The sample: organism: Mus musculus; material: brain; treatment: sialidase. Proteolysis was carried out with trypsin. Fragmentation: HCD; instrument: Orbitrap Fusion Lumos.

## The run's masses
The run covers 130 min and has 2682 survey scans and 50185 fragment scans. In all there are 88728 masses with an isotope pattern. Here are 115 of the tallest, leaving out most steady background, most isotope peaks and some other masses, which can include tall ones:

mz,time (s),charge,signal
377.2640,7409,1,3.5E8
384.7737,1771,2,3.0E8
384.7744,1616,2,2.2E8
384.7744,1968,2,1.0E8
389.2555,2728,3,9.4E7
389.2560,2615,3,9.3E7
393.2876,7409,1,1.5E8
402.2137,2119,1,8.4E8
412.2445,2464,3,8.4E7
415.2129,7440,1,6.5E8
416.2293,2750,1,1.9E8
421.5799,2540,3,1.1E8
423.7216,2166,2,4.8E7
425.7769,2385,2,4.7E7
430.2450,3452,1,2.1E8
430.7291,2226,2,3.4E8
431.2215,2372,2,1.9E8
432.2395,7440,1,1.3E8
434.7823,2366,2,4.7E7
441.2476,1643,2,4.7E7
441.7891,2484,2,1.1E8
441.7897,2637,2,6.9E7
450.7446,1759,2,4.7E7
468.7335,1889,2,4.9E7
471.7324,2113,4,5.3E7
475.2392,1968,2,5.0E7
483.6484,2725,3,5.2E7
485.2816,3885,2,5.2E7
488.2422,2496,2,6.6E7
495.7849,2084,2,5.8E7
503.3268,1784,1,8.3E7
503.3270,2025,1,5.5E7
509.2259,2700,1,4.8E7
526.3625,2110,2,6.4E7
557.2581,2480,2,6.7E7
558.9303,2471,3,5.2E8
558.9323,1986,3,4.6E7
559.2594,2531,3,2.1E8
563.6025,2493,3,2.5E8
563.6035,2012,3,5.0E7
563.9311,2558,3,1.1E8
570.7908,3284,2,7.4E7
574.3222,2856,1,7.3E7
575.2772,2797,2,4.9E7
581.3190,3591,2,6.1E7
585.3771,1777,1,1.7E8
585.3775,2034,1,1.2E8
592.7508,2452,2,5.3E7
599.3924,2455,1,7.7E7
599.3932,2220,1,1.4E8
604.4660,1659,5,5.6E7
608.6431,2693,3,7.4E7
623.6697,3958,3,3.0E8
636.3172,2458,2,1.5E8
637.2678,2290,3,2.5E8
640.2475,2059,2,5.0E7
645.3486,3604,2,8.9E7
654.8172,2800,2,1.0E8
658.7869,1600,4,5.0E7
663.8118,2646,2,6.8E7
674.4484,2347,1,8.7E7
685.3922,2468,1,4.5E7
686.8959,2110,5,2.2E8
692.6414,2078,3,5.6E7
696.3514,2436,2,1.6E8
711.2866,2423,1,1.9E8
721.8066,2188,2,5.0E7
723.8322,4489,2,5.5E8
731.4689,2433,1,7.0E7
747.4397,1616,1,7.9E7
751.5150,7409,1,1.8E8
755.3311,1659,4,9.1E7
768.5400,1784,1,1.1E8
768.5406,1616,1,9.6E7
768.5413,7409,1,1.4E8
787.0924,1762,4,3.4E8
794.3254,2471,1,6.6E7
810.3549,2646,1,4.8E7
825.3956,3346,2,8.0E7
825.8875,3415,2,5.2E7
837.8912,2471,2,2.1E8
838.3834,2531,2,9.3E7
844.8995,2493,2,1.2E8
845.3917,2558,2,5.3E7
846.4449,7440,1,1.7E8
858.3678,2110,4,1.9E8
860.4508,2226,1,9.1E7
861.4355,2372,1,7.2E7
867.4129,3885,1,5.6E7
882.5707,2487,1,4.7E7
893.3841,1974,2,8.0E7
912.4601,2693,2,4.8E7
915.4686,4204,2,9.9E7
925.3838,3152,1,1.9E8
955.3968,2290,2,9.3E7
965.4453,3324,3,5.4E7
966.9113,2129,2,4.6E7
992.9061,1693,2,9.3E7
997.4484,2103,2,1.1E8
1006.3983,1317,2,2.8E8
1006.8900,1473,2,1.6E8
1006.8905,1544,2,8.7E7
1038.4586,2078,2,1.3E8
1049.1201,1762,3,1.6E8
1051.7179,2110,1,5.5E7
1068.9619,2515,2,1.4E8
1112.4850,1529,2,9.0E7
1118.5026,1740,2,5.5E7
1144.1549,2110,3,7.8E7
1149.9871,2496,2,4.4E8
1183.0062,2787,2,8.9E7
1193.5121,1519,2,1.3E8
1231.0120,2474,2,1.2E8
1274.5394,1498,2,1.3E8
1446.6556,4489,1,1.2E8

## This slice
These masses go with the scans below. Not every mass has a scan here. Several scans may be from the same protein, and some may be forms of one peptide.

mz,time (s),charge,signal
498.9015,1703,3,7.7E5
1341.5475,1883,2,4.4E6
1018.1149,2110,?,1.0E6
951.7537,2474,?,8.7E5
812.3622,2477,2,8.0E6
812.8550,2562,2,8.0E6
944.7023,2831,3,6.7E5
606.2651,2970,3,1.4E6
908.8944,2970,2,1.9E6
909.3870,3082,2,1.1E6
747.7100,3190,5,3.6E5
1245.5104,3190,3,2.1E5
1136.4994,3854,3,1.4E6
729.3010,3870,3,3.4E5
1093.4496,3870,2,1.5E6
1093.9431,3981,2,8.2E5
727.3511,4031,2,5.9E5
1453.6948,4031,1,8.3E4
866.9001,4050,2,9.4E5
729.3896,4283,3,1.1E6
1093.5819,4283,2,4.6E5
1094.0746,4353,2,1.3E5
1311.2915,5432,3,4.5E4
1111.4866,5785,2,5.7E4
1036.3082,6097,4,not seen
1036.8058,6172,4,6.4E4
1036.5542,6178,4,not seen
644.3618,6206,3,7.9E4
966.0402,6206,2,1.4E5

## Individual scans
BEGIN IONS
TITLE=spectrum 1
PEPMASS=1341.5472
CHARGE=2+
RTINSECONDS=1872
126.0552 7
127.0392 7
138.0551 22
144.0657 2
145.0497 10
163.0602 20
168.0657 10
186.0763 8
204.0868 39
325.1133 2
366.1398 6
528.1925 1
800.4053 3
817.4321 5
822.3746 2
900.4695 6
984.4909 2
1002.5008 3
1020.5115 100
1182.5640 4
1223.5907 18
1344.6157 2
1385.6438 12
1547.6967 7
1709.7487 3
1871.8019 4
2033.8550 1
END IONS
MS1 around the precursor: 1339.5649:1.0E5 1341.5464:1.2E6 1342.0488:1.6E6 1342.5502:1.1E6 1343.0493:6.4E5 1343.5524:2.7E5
Explained peaks: none made
Suggested sequence: no peptide assigned

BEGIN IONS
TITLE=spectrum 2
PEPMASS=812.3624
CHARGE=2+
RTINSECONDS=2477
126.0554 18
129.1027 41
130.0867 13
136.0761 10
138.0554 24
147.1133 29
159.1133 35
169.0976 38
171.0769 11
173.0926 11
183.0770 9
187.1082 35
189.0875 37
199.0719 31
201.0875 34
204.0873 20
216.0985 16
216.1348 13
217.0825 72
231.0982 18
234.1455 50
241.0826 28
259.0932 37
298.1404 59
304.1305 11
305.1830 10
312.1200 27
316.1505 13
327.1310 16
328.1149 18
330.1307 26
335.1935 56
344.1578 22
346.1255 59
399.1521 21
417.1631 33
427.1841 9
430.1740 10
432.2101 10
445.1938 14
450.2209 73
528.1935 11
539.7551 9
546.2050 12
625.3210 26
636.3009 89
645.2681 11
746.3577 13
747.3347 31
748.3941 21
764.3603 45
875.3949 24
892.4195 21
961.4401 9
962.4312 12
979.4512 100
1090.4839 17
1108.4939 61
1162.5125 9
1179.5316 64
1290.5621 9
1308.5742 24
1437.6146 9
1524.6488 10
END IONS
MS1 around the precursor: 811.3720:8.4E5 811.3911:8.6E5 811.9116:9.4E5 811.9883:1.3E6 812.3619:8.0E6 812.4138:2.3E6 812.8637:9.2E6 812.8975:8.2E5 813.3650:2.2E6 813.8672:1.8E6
Explained peaks: 129.1027 = y1-H2O, 130.0867 = y1-NH3, 147.1133 = y1, 159.1133 = a2, 169.0976 = b2-H2O, 171.0769 = TS-H2O internal, 173.0926 = EA-CO internal, 183.0770 = EA-H2O internal, 187.1082 = b2, 189.0875 = TS internal, 199.0719 = SE-H2O internal, 201.0875 = EA internal, 216.0985 = SQ internal, 216.1348 = y2-H2O, 217.0825 = SE internal, 231.0982 = EE-CO internal, 234.1455 = y2, 241.0826 = EE-H2O internal, 259.0932 = EE internal, 298.1404 = b3-H2O, 312.1200 = EEA-H2O internal, 316.1505 = b3, 328.1149 = SEE-H2O internal, 330.1307 = EEA internal, 335.1935 = y3, 344.1578 = SQQ internal, 346.1255 = SEE internal, 417.1631 = SEEA internal, 427.1841 = b4-H2O, 430.1740 = QWD internal, 432.2101 = y4-H2O, 445.1938 = b4, 450.2209 = y4, 636.3009 = y5, 645.2681 = b6, 747.3347 = y6-NH3, 764.3603 = y6, 875.3949 = y7-NH3, 892.4195 = y7, 961.4401 = y8-H2O, 962.4312 = y8-NH3, 979.4512 = y8, 1090.4839 = y9-H2O, 1108.4939 = y9, 1162.5125 = y10-NH3, 1179.5316 = y10, 1290.5621 = y11-H2O, 1308.5742 = y11, 1437.6146 = y12, 1524.6488 = y13
Suggested sequence: VSEEAESQQWDTSK, 0.99
From: Spectrin beta chain, non-erythrocytic 1 (Sptbn1, Q62261)

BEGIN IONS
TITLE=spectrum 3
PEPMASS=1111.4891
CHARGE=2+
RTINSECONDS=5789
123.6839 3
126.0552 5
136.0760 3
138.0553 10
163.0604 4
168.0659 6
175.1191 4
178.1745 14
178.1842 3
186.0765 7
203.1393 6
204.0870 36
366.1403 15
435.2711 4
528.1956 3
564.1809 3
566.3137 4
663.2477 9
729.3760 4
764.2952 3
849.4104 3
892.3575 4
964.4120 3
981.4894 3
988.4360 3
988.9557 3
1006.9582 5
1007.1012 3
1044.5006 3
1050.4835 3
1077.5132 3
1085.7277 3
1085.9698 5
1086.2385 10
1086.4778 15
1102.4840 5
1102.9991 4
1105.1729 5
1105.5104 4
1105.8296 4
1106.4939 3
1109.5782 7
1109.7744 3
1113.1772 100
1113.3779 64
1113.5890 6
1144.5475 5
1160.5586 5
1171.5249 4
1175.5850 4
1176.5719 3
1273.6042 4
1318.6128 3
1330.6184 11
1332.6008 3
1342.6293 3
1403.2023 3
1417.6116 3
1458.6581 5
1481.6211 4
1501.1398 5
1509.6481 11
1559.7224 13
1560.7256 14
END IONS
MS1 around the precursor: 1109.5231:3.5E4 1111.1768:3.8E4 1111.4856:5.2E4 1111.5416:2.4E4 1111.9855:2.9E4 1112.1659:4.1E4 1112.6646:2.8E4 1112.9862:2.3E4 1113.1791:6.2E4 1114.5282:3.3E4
Explained peaks: 136.0760 = immonium Y, 175.1191 = y1, 435.2711 = y3, 564.1809 = b5, 566.3137 = y4, 663.2477 = b6, 729.3760 = y5, 764.2952 = b7, 892.3575 = b8, 1102.4840 = p-H2O²⁺, 1144.5475 = y9, 1273.6042 = y10, 1330.6184 = y11, 1458.6581 = y12, 1559.7224 = y13, 1560.7256 = y13 M+1
Suggested sequence: DMGEMVTQGQ[+0.9840]TDAQYMFLR, 0.90; DMGEMVTQGQTDAQ[+0.9840]YMFLR, 0.05
The peaks do not settle the modification site.
From: Spectrin beta chain, non-erythrocytic 1 (Sptbn1, Q62261)

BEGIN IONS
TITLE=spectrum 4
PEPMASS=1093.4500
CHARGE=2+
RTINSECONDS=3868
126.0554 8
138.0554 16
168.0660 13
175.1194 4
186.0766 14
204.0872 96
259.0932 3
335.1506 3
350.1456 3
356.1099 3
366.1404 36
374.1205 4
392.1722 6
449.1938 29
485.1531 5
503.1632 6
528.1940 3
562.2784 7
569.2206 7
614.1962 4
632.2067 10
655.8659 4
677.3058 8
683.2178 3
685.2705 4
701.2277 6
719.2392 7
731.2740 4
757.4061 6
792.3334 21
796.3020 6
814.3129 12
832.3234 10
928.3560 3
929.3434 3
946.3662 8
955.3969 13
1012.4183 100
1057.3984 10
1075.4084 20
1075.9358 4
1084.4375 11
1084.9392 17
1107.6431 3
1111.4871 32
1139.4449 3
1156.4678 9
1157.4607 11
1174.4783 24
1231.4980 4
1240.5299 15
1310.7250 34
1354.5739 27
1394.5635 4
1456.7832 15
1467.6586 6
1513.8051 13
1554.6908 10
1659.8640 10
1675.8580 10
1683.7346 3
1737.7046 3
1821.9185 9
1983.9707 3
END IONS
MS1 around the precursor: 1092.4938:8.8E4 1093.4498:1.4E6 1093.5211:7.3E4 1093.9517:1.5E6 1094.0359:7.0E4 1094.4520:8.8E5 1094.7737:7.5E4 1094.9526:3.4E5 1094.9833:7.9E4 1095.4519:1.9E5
Explained peaks: 175.1194 = y1, 259.0932 = EE internal, 335.1506 = y2, 356.1099 = b3-H2O, 374.1205 = b3, 392.1722 = y3, 449.1938 = y4, 485.1531 = b4-H2O, 503.1632 = b4, 562.2784 = y5, 614.1962 = b5-H2O, 632.2067 = b5, 677.3058 = y6, 701.2277 = b6-H2O, 719.2392 = b6, 792.3334 = y7, 814.3129 = b7-H2O, 832.3234 = b7, 928.3560 = b8-H2O, 929.3434 = b8-NH3, 946.3662 = b8, 955.3969 = y8, 1012.4183 = y9, 1057.3984 = b9-H2O, 1075.4084 = b9, 1084.4375 = p-H2O²⁺, 1084.9392 = p-NH3²⁺, 1111.4871 = y10, 1156.4678 = b10-H2O, 1157.4607 = b10-NH3, 1174.4783 = b10, 1231.4980 = b11, 1240.5299 = y11, 1354.5739 = y12, 1394.5635 = b12, 1467.6586 = y13, 1554.6908 = y14, 1683.7346 = y15, 1737.7046 = b15
Suggested sequence: EDEEESLNEVGYDDIGGC[+57.0215]R, 0.99
From: Transitional endoplasmic reticulum ATPase (Vcp, Q01853)

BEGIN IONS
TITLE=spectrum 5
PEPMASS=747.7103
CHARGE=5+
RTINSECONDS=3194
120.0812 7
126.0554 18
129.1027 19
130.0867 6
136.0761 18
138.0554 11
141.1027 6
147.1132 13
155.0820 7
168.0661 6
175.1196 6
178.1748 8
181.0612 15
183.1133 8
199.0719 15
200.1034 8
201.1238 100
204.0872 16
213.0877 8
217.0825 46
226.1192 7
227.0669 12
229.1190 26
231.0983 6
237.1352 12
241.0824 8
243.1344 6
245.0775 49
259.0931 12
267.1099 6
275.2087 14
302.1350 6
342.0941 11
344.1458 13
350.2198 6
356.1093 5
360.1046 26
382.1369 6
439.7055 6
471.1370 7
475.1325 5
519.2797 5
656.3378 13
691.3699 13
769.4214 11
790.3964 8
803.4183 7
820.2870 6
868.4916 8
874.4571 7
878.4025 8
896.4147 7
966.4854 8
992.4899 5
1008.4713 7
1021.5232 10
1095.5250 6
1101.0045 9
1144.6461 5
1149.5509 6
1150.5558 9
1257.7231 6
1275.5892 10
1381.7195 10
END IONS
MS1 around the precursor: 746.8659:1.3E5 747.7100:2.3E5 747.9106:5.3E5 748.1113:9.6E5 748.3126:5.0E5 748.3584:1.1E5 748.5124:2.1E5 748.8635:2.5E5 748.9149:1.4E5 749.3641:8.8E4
Explained peaks: 129.1027 = y1-H2O, 130.0867 = y1-NH3, 147.1132 = y1, 201.1238 = a2, 229.1190 = b2, 275.2087 = y2, 342.0941 = DED-H2O internal, 344.1458 = b3, 350.2198 = VLH internal, 360.1046 = DED internal, 382.1369 = HED internal, 475.1325 = DEDD internal, 519.2797 = y4, 656.3378 = y5, 691.3699 = y12²⁺, 769.4214 = y6, 868.4916 = y7, 1101.0045 = y19²⁺, 1381.7195 = y12
Suggested sequence: DLDEDEDEDEDDVGEHEDDHPGMEVVLHEDKK, 0.90
From: 116 kDa U5 small nuclear ribonucleoprotein component (Eftud2, O08810)

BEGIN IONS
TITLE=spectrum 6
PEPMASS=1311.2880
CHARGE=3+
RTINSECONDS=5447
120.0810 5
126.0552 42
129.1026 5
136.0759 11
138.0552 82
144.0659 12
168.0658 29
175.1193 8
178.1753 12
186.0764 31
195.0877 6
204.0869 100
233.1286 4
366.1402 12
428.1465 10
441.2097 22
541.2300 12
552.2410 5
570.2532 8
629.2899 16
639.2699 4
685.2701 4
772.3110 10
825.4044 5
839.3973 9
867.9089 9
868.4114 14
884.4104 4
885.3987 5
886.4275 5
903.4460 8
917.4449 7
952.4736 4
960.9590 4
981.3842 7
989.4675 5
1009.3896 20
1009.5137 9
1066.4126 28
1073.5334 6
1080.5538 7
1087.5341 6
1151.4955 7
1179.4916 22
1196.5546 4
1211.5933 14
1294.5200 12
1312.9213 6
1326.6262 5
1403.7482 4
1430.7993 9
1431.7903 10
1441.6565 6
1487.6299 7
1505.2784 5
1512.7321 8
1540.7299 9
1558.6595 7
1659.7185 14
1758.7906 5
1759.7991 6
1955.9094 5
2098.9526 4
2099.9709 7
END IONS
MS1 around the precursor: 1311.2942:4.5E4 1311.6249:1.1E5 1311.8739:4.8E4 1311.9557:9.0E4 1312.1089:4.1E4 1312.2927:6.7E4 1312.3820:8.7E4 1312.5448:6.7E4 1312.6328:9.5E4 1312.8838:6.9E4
Explained peaks: none made
Suggested sequence: unidentified

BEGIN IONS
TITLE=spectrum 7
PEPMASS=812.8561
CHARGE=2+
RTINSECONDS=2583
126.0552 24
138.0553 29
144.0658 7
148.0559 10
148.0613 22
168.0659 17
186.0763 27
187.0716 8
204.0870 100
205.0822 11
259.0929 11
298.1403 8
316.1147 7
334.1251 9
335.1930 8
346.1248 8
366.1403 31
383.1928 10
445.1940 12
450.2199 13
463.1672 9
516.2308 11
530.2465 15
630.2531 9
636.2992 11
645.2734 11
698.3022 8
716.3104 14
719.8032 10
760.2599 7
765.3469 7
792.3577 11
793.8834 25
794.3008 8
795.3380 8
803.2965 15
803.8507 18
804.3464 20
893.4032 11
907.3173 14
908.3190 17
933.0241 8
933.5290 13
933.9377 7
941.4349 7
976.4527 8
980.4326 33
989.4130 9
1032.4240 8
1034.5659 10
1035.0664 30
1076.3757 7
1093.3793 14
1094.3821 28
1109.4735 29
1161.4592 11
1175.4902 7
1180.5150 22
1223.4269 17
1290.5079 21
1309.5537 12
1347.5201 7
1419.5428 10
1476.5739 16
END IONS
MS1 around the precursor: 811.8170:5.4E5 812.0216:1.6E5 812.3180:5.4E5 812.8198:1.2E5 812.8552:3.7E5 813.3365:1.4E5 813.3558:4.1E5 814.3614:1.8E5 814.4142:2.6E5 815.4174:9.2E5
Relative to scan 2, the neutral mass is about 0.99 Da heavier. Shared peaks include scan 2's b4, b6, y3, y4 and y5. Shifted by that mass: that scan's y6 to 765.3469, y7 to 893.4032, y8 to 980.4326, y9 to 1109.4735, y10 to 1180.5150.
Explained peaks: 298.1403 = b3-H2O, 335.1930 = y3, 346.1248 = SEE internal, 445.1940 = b4, 450.2199 = y4, 516.2308 = b5, 636.2992 = y5, 645.2734 = b6, 719.8032 = y12²⁺, 765.3469 = y6, 803.8507 = p-H2O²⁺, 804.3464 = p-NH3²⁺, 893.4032 = y7, 980.4326 = y8, 989.4130 = b9, 1109.4735 = y9, 1175.4902 = b10, 1180.5150 = y10, 1290.5079 = b11, 1309.5537 = y11
Suggested sequence: VSEEAESQQ[+0.9840]WDTSK, 0.90; VSEEAESQ[+0.9840]QWDTSK, 0.10
The peaks do not settle the modification site.
From: Spectrin beta chain, non-erythrocytic 1 (Sptbn1, Q62261)

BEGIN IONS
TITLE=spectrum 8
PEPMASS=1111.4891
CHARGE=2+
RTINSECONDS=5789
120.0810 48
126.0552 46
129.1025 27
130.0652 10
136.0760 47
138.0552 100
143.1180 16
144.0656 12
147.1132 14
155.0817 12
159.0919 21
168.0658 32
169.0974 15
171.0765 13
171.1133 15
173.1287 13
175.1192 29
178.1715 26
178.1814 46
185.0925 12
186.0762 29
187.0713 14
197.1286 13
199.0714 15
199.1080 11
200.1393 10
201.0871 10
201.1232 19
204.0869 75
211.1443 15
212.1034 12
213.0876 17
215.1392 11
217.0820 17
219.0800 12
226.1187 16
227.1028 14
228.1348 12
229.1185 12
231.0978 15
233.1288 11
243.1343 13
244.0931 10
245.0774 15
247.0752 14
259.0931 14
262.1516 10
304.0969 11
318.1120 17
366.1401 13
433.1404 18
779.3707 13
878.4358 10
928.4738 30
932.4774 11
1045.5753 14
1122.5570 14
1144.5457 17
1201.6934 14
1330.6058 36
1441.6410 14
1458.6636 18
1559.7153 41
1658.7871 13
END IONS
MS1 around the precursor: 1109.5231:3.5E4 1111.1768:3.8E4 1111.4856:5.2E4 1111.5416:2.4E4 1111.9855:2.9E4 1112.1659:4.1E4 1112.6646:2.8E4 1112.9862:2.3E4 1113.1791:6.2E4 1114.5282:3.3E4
Same precursor as scan 3 and at about the same time. Recurring here: scan 3's y1, y9, y11, y12 and y13.
Explained peaks: 120.0810 = immonium F, 136.0760 = immonium Y, 175.1192 = y1, 219.0800 = a2, 247.0752 = b2, 304.0969 = b3, 318.1120 = MGE internal, 433.1404 = b4, 928.4738 = y7, 1144.5457 = y9, 1330.6058 = y11, 1441.6410 = y12-NH3, 1458.6636 = y12, 1559.7153 = y13, 1658.7871 = y14
Suggested sequence: DMGEMVTQGQ[+0.9840]TDAQYMFLR, 0.98
From: Spectrin beta chain, non-erythrocytic 1 (Sptbn1, Q62261)

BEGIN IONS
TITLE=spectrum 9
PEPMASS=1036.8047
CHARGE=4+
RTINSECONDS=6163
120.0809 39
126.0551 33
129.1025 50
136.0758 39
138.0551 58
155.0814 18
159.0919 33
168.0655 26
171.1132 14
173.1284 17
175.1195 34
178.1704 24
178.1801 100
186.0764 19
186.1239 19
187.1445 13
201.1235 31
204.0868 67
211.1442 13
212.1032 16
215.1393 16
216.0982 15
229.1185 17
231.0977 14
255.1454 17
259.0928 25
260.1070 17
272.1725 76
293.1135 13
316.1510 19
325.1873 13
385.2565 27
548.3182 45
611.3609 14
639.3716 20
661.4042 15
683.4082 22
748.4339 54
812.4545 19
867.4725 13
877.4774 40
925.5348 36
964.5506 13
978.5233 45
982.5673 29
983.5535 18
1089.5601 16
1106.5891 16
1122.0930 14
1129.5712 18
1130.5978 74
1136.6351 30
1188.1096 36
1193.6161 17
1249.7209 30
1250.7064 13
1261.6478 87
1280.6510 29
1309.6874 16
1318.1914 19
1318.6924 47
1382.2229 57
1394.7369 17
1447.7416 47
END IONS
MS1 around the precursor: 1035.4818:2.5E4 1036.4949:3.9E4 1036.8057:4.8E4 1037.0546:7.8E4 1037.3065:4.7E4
Explained peaks: 120.0809 = immonium F, 136.0758 = immonium Y, 155.0814 = GP internal, 171.1132 = LG internal, 173.1284 = LS-CO internal, 175.1195 = y1, 186.1239 = GK internal, 201.1235 = LS internal, 211.1442 = PL internal, 212.1032 = GPG internal, 216.0982 = SQ internal, 229.1185 = VE internal, 231.0977 = TQ[+0.9840] internal, 255.1454 = y2-NH3, 260.1070 = MGA internal, 272.1725 = y2, 316.1510 = SVE internal, 325.1873 = LGPG internal, 385.2565 = y3, 548.3182 = y4, 639.3716 = PLSVEL internal, 661.4042 = y5, 683.4082 = b7, 748.4339 = y6, 812.4545 = b8, 877.4774 = y7, 925.5348 = b9, 964.5506 = b10-H2O, 978.5233 = y8, 982.5673 = b10, 1089.5601 = b32³⁺, 1106.5891 = y9, 1122.0930 = y20-NH3²⁺, 1130.5978 = y20²⁺, 1136.6351 = b12, 1188.1096 = y21²⁺, 1193.6161 = y10, 1249.7209 = b13, 1261.6478 = y22²⁺, 1280.6510 = y11, 1309.6874 = b26-NH3²⁺, 1382.2229 = y25²⁺, 1447.7416 = y26²⁺
Suggested sequence: TGKPLSVELGPGIMGAIFDGIQRPLSDISSQTQ[+0.9840]SIYIPR via the M+1 peak, 0.90
From: V-type proton ATPase catalytic subunit A (Atp6v1a, P50516)

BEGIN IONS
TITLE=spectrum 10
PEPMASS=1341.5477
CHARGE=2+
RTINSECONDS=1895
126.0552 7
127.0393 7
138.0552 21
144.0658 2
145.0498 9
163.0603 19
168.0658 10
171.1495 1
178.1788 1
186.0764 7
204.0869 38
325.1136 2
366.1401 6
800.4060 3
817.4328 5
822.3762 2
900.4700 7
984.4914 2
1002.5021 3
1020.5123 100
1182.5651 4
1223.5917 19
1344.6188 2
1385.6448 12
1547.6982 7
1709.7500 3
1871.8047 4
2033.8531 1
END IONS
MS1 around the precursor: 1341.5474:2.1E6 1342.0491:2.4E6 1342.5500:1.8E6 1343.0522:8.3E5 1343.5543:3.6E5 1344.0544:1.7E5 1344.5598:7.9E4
Explained peaks: none made
Suggested sequence: no peptide assigned

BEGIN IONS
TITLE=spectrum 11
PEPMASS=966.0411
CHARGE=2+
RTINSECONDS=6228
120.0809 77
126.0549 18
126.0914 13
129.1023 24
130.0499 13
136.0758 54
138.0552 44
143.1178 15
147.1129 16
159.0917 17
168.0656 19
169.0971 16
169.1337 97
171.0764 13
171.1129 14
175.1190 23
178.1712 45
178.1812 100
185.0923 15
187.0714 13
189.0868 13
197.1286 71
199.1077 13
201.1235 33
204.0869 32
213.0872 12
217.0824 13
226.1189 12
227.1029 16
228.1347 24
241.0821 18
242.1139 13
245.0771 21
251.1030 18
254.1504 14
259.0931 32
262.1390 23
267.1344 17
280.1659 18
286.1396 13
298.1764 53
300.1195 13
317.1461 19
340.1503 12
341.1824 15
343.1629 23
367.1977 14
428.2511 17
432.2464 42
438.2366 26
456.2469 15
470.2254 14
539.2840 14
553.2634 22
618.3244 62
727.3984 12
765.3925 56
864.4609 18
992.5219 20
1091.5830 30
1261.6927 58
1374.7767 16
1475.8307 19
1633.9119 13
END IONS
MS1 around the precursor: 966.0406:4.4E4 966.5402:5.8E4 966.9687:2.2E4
Explained peaks: 120.0809 = immonium F, 129.1023 = y1-H2O, 143.1178 = LG-CO internal, 147.1129 = y1, 159.0917 = immonium W, 169.1337 = a2, 171.0764 = TS-H2O internal, 171.1129 = LG internal, 189.0868 = TS internal, 197.1286 = b2, 201.1235 = VT internal, 228.1347 = VQ internal, 262.1390 = y2, 280.1659 = b3-H2O, 286.1396 = GLD internal, 298.1764 = b3, 367.1977 = b4-H2O, 428.2511 = a5, 432.2464 = y4, 438.2366 = b5-H2O, 456.2469 = b5, 539.2840 = b6-H2O, 618.3244 = y5, 727.3984 = b8, 765.3925 = y6, 864.4609 = y7, 992.5219 = y8, 1091.5830 = y9, 1261.6927 = y11, 1374.7767 = y12, 1475.8307 = y13
Suggested sequence: PVTSATLGIVQVFWGLDK, 0.99
From: V-type proton ATPase catalytic subunit A (Atp6v1a, P50516)

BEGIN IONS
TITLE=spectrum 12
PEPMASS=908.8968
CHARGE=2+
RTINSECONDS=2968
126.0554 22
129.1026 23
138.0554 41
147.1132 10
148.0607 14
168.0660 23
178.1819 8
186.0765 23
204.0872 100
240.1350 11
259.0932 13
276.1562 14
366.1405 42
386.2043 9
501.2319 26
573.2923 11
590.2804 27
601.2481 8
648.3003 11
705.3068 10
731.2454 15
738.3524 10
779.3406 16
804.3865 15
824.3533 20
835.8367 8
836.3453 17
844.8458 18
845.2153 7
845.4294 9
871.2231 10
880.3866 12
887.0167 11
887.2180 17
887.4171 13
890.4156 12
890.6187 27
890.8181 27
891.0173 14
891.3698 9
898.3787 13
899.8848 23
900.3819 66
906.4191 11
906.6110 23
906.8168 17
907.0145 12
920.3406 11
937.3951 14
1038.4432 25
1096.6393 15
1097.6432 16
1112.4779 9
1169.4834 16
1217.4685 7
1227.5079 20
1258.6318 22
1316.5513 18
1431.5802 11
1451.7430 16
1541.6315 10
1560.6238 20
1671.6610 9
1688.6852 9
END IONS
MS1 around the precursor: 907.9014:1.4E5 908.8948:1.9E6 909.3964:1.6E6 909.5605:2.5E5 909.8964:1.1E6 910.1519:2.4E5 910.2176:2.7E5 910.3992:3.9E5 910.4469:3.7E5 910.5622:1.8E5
Explained peaks: 129.1026 = y1-H2O, 147.1132 = y1, 240.1350 = b2-NH3, 276.1562 = y2, 386.2043 = b3, 501.2319 = b4, 590.2804 = y5, 648.3003 = b5, 705.3068 = y6, 779.3406 = b6, 835.8367 = b14²⁺, 836.3453 = y7, 844.8458 = y14²⁺, 880.3866 = b7, 899.8848 = p-H2O²⁺, 900.3819 = p-NH3²⁺, 937.3951 = y8, 1038.4432 = y9, 1112.4779 = b9, 1169.4834 = y10, 1227.5079 = b10, 1316.5513 = y11, 1431.5802 = y12, 1541.6315 = b13, 1560.6238 = y13, 1671.6610 = y14-NH3, 1688.6852 = y14
Suggested sequence: KQEDFMTTMDANEEK, 0.99
From: Spectrin beta chain, non-erythrocytic 1 (Sptbn1, Q62261)

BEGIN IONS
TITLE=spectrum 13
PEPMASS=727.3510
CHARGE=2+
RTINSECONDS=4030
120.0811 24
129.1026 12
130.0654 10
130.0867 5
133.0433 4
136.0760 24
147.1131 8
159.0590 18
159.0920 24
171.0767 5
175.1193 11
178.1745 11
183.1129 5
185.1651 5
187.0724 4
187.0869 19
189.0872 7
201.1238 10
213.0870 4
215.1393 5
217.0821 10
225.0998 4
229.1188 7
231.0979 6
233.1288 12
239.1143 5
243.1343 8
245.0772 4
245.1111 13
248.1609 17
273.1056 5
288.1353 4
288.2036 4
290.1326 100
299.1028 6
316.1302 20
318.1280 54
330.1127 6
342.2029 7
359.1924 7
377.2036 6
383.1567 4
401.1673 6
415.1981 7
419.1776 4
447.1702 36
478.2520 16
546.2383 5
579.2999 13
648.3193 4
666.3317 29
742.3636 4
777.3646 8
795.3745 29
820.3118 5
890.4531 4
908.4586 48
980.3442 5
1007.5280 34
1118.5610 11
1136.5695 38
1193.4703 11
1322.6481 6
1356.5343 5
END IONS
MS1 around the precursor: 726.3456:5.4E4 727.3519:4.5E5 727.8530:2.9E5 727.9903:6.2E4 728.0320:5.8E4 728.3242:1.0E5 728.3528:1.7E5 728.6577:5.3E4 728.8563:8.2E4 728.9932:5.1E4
Explained peaks: 129.1026 = y1-H2O, 130.0867 = y1-NH3, 147.1131 = y1, 159.0920 = immonium W, 171.0767 = ST-H2O internal, 189.0872 = ST internal, 201.1238 = EV-CO internal, 213.0870 = TQ[+0.9840]-H2O internal, 215.1393 = LE-CO internal, 217.0821 = ES internal, 229.1188 = EV internal, 231.0979 = TQ[+0.9840] internal, 243.1343 = LE internal, 248.1609 = y2, 288.1353 = WE-CO internal, 290.1326 = a2, 316.1302 = WE internal, 318.1280 = b2, 342.2029 = EVL internal, 359.1924 = y3-H2O, 377.2036 = y3, 415.1981 = WEV internal, 419.1776 = a3, 447.1702 = b3, 478.2520 = y4, 546.2383 = b4, 579.2999 = y5, 648.3193 = y6-H2O, 666.3317 = y6, 777.3646 = y7-H2O, 795.3745 = y7, 890.4531 = y8-H2O, 908.4586 = y8, 1007.5280 = y9, 1118.5610 = y10-H2O, 1136.5695 = y10, 1322.6481 = y11
Suggested sequence: MWEVLESTTQ[+0.9840]TK, 0.99
From: Spectrin beta chain, non-erythrocytic 1 (Sptbn1, Q62261)

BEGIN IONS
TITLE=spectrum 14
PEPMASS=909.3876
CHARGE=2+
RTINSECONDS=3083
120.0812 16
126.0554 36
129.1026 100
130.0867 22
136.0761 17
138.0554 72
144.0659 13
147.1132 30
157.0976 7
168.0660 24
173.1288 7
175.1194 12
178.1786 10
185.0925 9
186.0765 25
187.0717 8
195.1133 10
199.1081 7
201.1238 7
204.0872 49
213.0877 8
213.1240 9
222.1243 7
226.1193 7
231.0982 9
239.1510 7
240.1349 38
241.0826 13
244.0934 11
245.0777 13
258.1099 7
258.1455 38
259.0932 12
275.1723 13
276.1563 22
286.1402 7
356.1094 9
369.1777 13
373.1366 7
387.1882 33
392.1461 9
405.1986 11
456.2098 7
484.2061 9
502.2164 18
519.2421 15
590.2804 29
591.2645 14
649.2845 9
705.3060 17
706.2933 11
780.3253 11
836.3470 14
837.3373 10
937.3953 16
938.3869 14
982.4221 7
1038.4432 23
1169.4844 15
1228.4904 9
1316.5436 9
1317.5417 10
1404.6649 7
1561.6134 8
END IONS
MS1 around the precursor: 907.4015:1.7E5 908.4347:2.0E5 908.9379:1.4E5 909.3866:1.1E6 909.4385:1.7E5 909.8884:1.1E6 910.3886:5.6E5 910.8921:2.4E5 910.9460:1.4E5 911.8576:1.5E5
Explained peaks: none made
Suggested sequence: no confident match

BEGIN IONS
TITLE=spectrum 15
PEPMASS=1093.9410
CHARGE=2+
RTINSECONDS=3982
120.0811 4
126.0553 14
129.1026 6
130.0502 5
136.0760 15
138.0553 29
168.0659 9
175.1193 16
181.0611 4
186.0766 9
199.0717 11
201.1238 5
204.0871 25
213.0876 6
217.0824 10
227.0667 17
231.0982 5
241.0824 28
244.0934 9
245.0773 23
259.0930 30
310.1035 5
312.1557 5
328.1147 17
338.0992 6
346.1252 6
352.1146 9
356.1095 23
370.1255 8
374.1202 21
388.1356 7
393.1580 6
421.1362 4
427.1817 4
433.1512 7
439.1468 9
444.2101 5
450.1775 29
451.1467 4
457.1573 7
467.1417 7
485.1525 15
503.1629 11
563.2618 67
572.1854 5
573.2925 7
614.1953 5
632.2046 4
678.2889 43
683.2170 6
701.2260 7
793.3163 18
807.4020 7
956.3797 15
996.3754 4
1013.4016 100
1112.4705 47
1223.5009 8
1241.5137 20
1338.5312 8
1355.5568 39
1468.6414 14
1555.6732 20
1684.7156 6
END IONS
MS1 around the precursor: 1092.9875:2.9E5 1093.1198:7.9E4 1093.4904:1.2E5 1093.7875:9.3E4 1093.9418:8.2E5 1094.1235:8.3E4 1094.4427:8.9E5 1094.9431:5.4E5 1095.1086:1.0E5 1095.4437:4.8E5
Explained peaks: none made
Suggested sequence: no peptide assigned

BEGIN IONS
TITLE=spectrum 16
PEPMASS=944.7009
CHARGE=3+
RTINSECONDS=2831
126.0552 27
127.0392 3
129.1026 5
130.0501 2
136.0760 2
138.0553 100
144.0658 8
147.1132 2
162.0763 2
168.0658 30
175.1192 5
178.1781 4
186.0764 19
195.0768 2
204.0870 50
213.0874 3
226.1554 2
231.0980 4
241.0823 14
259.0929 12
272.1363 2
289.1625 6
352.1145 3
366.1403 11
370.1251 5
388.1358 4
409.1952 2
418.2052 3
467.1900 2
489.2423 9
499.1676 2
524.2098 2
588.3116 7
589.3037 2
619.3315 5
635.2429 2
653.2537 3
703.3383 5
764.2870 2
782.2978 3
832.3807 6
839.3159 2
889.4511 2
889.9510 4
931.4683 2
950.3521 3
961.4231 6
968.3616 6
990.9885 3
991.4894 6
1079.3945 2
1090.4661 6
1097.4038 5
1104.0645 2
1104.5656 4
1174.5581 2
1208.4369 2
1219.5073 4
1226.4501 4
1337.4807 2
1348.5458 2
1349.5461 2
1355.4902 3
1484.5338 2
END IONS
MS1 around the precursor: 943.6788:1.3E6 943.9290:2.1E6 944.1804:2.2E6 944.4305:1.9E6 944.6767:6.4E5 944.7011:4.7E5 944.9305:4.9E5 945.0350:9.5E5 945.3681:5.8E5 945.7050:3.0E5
Explained peaks: 175.1192 = y1, 231.0980 = a2, 241.0823 = b2-H2O, 259.0929 = b2, 272.1363 = y2-NH3, 289.1625 = y2, 370.1251 = EEE-H2O internal, 388.1358 = EEE internal, 418.2052 = y3, 467.1900 = b4, 489.2423 = y4, 524.2098 = b5, 588.3116 = y5, 635.2429 = b6-H2O, 653.2537 = b6, 703.3383 = y6, 764.2870 = b7-H2O, 782.2978 = b7, 832.3807 = y7, 839.3159 = b8, 950.3521 = b9-H2O, 961.4231 = y8, 968.3616 = b9, 1079.3945 = b10-H2O, 1090.4661 = y9, 1097.4038 = b10, 1208.4369 = b11-H2O, 1219.5073 = y10, 1226.4501 = b11, 1337.4807 = b12-H2O, 1348.5458 = y11, 1349.5461 = y11 M+1, 1355.4902 = b12, 1484.5338 = b13
Suggested sequence: EEAHGEQ[+0.9840]GEEEEEEEEEEDVAENR, 0.99
From: Nischarin (Nisch, Q80TM9)

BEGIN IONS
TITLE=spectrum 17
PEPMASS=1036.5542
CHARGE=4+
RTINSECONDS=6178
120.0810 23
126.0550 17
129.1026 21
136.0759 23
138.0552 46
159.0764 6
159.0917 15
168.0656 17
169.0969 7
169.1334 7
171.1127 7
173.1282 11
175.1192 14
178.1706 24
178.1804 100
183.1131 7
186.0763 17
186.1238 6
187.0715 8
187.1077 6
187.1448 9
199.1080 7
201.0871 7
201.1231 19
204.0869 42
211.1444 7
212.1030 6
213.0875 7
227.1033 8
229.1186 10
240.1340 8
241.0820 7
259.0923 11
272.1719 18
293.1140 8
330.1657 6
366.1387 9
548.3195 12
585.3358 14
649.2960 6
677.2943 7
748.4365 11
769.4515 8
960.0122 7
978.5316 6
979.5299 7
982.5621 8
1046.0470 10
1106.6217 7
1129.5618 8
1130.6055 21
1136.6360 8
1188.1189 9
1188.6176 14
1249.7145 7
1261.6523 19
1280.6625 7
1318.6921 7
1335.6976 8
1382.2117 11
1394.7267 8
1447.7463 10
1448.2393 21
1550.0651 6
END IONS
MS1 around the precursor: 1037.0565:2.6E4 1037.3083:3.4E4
Explained peaks: 120.0810 = immonium F, 136.0759 = immonium Y, 159.0764 = b2, 175.1192 = y1, 212.1030 = GPG internal, 272.1719 = y2, 330.1657 = Q[+0.9840]SI internal, 548.3195 = y4, 748.4365 = y6, 978.5316 = y8, 979.5299 = y8 M+1, 982.5621 = b10, 1130.6055 = y20²⁺, 1136.6360 = b12, 1188.1189 = y21²⁺, 1188.6176 = y21²⁺ M+1, 1249.7145 = b13, 1261.6523 = y22²⁺, 1280.6625 = y11, 1382.2117 = y25²⁺, 1447.7463 = y26²⁺, 1448.2393 = y26²⁺ M+1
Suggested sequence: TGKPLSVELGPGIMGAIFDGIQRPLSDISSQTQ[+0.9840]SIYIPR, 0.80
From: V-type proton ATPase catalytic subunit A (Atp6v1a, P50516), if the peptide is right

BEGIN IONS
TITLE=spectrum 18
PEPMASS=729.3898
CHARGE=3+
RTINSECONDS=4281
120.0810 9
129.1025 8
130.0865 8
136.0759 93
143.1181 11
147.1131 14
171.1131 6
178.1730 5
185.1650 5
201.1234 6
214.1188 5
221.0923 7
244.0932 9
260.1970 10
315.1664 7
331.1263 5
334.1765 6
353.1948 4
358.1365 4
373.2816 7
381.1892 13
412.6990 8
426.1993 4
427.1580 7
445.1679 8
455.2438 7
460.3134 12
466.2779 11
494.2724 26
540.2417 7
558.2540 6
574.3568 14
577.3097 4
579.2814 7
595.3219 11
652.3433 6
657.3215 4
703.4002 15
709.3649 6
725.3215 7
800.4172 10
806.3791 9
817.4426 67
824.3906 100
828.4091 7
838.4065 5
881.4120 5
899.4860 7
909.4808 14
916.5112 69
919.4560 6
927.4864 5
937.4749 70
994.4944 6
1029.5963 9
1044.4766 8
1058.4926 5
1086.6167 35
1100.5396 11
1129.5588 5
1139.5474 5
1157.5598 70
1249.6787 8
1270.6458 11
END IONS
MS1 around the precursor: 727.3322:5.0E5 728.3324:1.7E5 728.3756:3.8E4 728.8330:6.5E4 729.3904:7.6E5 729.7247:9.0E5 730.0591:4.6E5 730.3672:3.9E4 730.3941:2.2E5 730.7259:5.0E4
Explained peaks: 129.1025 = a2, 130.0865 = y1-NH3, 136.0759 = immonium Y, 143.1181 = GI-CO internal, 147.1131 = y1, 171.1131 = GI internal, 201.1234 = SL internal, 214.1188 = VN internal, 221.0923 = YG internal, 244.0932 = NE internal, 260.1970 = y2, 315.1664 = NSL internal, 331.1263 = ENS internal, 334.1765 = IYG internal, 353.1948 = a4, 358.1365 = NEN internal, 373.2816 = y3, 381.1892 = b4, 412.6990 = b9²⁺, 445.1679 = NENS internal, 460.3134 = y4, 466.2779 = a5, 494.2724 = b5, 574.3568 = y5, 577.3097 = b6-H2O, 579.2814 = b12²⁺, 595.3219 = b6, 652.3433 = b7, 703.4002 = y6, 709.3649 = b8, 800.4172 = y7-NH3, 806.3791 = b9-H2O, 817.4426 = y7, 824.3906 = b9, 899.4860 = y8-NH3, 909.4808 = a10, 916.5112 = y8, 919.4560 = b10-H2O, 937.4749 = b10, 1029.5963 = y9, 1086.6167 = y10, 1100.5396 = b11, 1129.5588 = a12, 1139.5474 = b12-H2O, 1157.5598 = b12, 1249.6787 = y11, 1270.6458 = b13
Suggested sequence: VGSHITGGDIYGIVNENSLIK, 0.99
From: V-type proton ATPase catalytic subunit A (Atp6v1a, P50516)

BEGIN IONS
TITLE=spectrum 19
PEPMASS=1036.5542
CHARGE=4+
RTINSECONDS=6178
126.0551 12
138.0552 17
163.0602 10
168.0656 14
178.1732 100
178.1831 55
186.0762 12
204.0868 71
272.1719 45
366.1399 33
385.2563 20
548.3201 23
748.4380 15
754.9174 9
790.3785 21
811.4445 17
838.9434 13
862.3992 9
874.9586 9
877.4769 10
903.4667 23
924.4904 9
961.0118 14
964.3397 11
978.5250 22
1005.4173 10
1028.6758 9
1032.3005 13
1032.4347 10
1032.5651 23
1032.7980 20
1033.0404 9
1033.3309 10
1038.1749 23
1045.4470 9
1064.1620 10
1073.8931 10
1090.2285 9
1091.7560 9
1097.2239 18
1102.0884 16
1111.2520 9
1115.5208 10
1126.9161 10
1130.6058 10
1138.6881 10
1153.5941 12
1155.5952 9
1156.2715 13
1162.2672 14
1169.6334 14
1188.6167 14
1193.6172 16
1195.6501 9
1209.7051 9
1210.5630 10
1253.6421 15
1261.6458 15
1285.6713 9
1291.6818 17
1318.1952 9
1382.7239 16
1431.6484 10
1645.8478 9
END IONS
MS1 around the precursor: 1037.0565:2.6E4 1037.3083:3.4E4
Explained peaks: 272.1719 = y2, 385.2563 = y3, 548.3201 = y4, 748.4380 = y6, 754.9174 = b16²⁺, 877.4769 = y7, 903.4667 = y16²⁺, 978.5250 = y8, 1032.3005 = p-NH3⁴⁺, 1102.0884 = y19²⁺, 1111.2520 = y31³⁺, 1130.6058 = y20²⁺, 1169.6334 = b23²⁺, 1193.6172 = y10, 1253.6421 = b36³⁺, 1261.6458 = y22²⁺
Suggested sequence: TGKPLSVELGPGIMGAIFDGIQRPLSDISSQTQ[+0.9840]SIYIPR, 0.90
From: V-type proton ATPase catalytic subunit A (Atp6v1a, P50516)

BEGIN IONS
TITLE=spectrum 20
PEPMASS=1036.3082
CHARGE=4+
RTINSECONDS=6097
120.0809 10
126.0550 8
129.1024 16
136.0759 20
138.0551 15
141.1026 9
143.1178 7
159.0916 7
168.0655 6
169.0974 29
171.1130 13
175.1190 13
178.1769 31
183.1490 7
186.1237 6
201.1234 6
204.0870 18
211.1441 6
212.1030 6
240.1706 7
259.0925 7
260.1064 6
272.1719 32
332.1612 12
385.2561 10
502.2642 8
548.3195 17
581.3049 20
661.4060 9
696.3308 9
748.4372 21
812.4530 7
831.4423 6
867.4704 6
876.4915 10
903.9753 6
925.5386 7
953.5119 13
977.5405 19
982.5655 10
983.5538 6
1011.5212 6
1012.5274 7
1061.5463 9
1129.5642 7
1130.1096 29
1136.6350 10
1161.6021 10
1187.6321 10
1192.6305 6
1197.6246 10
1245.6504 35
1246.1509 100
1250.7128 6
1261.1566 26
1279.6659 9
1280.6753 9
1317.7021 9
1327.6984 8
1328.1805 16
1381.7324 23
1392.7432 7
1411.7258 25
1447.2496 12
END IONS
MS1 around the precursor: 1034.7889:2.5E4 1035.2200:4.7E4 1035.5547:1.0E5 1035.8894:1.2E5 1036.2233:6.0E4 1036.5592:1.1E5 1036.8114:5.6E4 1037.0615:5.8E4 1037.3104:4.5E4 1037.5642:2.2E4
Compared with scan 19, the neutral mass is about 0.98 Da lighter. The peaks in common include that scan's y2, y3, y4 and y6. Moved by the same mass, divided by the ion's charge: scan 19's y7 to 876.4915, y8 to 977.5405, y10 to 1192.6305, y20²⁺ to 1130.1096, y22²⁺ to 1261.1566.
Explained peaks: 120.0809 = immonium F, 136.0759 = immonium Y, 175.1190 = y1, 212.1030 = GPG internal, 260.1064 = MGA internal, 272.1719 = y2, 385.2561 = y3, 548.3195 = y4, 661.4060 = y5, 748.4372 = y6, 812.4530 = b8, 876.4915 = y7, 925.5386 = b9, 977.5405 = y8, 982.5655 = b10, 1130.1096 = y20²⁺, 1136.6350 = b12, 1187.6321 = y21²⁺, 1192.6305 = y10, 1261.1566 = y22²⁺, 1279.6659 = y11, 1280.6753 = y11 M+1, 1317.7021 = y23²⁺, 1381.7324 = y25²⁺, 1392.7432 = y12, 1447.2496 = y26²⁺
Suggested sequence: TGKPLSVELGPGIMGAIFDGIQRPLSDISSQTQSIYIPR, 0.99
From: V-type proton ATPase catalytic subunit A (Atp6v1a, P50516)

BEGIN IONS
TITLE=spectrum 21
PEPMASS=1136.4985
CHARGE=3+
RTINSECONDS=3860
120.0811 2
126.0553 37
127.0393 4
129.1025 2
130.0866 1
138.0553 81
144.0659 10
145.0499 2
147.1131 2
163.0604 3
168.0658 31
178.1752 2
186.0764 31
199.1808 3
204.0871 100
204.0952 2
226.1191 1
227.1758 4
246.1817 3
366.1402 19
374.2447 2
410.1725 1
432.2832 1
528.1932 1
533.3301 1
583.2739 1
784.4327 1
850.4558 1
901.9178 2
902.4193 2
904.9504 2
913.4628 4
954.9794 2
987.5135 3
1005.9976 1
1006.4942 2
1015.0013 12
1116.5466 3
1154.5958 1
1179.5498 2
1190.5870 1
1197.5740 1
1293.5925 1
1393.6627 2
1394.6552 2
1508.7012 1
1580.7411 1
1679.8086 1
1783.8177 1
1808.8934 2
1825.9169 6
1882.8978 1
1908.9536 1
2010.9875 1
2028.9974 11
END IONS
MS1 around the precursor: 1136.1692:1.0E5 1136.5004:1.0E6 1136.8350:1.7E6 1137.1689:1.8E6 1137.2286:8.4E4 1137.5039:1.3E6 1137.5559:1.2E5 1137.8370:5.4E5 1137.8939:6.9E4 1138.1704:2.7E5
Explained peaks: 120.0811 = immonium F, 129.1025 = y1-H2O, 130.0866 = y1-NH3, 138.0553 = oxonium HexNAc fragment, 144.0659 = oxonium HexNAc fragment, 147.1131 = y1, 168.0658 = oxonium HexNAc-2H2O, 186.0764 = oxonium HexNAc-H2O, 199.1808 = a2, 204.0871 = oxonium HexNAc, 227.1758 = b2, 246.1817 = y2, 366.1402 = oxonium HexHexNAc, 374.2447 = b3, 410.1725 = FFD internal, 432.2832 = y4, 528.1932 = oxonium Hex2HexNAc, 533.3301 = y5, 784.4327 = y7, 1015.0013 = Y1²⁺, 1116.5466 = Y2²⁺, 1179.5498 = b9, 1190.5870 = y10, 1197.5740 = Y3²⁺, 1293.5925 = b10, 1580.7411 = b13, 1679.8086 = b14, 1825.9169 = Y0, 2028.9974 = Y1
Suggested sequence: LLFFDNYEHN[+1581.5551]TSVVK, 0.90
From: Sodium channel regulatory subunit beta-1 (Scn1b, P97952)

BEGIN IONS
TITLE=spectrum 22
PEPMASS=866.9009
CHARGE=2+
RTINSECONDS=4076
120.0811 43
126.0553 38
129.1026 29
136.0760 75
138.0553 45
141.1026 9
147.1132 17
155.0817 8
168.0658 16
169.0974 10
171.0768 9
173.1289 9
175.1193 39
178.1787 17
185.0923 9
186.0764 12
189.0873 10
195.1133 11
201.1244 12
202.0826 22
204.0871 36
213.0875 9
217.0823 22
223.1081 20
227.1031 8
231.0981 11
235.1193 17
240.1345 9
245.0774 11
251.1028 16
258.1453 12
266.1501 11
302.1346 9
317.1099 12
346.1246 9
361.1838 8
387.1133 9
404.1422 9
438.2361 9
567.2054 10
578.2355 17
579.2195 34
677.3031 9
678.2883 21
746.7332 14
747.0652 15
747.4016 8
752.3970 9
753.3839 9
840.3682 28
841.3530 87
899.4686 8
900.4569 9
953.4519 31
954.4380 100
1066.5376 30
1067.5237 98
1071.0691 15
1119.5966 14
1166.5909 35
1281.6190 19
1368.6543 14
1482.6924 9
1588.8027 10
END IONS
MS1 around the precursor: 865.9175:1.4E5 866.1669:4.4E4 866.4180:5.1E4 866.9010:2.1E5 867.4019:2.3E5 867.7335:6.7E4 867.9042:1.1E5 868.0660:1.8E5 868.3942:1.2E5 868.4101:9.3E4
Explained peaks: none made
Suggested sequence: unidentified

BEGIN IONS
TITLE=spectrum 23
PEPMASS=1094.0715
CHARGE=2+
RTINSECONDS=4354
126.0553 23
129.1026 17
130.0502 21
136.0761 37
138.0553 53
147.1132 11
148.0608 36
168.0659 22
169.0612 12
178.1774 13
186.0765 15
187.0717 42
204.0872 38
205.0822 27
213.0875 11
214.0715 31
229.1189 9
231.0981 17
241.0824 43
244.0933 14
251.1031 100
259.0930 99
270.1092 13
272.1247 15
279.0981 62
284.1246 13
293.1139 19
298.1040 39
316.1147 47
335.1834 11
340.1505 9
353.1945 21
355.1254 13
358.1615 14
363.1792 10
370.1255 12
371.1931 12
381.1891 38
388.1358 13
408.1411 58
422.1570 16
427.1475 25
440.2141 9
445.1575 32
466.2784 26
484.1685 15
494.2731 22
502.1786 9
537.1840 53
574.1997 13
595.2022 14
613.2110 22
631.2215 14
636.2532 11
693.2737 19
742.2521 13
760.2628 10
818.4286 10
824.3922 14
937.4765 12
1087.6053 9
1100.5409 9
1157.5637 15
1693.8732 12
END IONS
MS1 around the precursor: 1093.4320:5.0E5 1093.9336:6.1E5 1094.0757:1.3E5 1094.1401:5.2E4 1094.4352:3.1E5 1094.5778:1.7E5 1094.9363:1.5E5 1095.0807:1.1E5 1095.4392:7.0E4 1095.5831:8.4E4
Compared with scan 18, this peptide measures about 0.98 Da heavier. Recurring here: that scan's b4, b5, b9, b10, b11, b12 and y1. Moved by the same mass: that scan's y7 to 818.4286, y10 to 1087.6053.
Explained peaks: 129.1026 = a2, 136.0761 = immonium Y, 147.1132 = y1, 353.1945 = a4, 363.1792 = b4-H2O, 381.1891 = b4, 466.2784 = a5, 494.2731 = b5, 818.4286 = y7, 824.3922 = b9, 937.4765 = b10, 1087.6053 = y10, 1100.5409 = b11, 1157.5637 = b12, 1693.8732 = y16
Suggested sequence: VGSHITGGDIYGIVN[+0.9840]ENSLIK, 0.60; VGSHITGGDIYGIVNEN[+0.9840]SLIK, 0.20
The peaks do not settle the modification site.
From: V-type proton ATPase catalytic subunit A (Atp6v1a, P50516)

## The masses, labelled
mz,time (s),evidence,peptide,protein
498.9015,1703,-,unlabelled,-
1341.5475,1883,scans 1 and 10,unlabelled,-
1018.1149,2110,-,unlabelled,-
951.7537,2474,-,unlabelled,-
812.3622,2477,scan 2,VSEEAESQQWDTSK,Sptbn1
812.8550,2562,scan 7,VSEEAESQQ[+0.9840]WDTSK (site uncertain),Sptbn1
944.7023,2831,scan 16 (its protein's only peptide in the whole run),EEAHGEQ[+0.9840]GEEEEEEEEEEDVAENR,Nisch (rests on one peptide)
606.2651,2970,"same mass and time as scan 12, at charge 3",KQEDFMTTMDANEEK,Sptbn1
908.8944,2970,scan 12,KQEDFMTTMDANEEK,Sptbn1
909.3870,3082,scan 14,unlabelled,-
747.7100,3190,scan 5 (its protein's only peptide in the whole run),DLDEDEDEDEDDVGEHEDDHPGMEVVLHEDKK,Eftud2 (rests on one peptide)
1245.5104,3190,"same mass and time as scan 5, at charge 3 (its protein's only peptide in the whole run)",DLDEDEDEDEDDVGEHEDDHPGMEVVLHEDKK,Eftud2 (rests on one peptide)
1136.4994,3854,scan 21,LLFFDNYEHN[+1581.5551]TSVVK,Scn1b
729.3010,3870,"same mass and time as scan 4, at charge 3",EDEEESLNEVGYDDIGGC[+57.0215]R,Vcp
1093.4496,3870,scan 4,EDEEESLNEVGYDDIGGC[+57.0215]R,Vcp
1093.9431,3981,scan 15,unlabelled,-
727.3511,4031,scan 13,MWEVLESTTQ[+0.9840]TK,Sptbn1
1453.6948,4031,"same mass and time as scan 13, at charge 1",MWEVLESTTQ[+0.9840]TK,Sptbn1
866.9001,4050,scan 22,unlabelled,-
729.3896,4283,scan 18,VGSHITGGDIYGIVNENSLIK,Atp6v1a
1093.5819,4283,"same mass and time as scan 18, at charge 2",VGSHITGGDIYGIVNENSLIK,Atp6v1a
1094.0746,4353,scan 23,VGSHITGGDIYGIVN[+0.9840]ENSLIK (site uncertain),Atp6v1a
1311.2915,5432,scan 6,unlabelled,-
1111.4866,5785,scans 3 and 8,DMGEMVTQGQ[+0.9840]TDAQYMFLR,Sptbn1
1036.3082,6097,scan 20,TGKPLSVELGPGIMGAIFDGIQRPLSDISSQTQSIYIPR,Atp6v1a
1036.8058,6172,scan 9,TGKPLSVELGPGIMGAIFDGIQRPLSDISSQTQ[+0.9840]SIYIPR via the M+1 peak,Atp6v1a
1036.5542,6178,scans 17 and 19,TGKPLSVELGPGIMGAIFDGIQRPLSDISSQTQ[+0.9840]SIYIPR,Atp6v1a
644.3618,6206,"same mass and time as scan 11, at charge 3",PVTSATLGIVQVFWGLDK,Atp6v1a
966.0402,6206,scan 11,PVTSATLGIVQVFWGLDK,Atp6v1a

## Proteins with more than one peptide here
- Scans 2, 3, 7, 8, 12 and 13: 4 peptides of Spectrin beta chain, non-erythrocytic 1 (Sptbn1, Q62261). These scans cover residues 1123-1141, 1210-1224, 1361-1372 and 2109-2122 of its 2363 residues.
- Scans 9, 11, 18, 19, 20 and 23: 3 peptides of V-type proton ATPase catalytic subunit A (Atp6v1a, P50516). These scans cover residues 82-120, 143-163 and 420-437 of its 617 residues. Scan 17 may belong here too.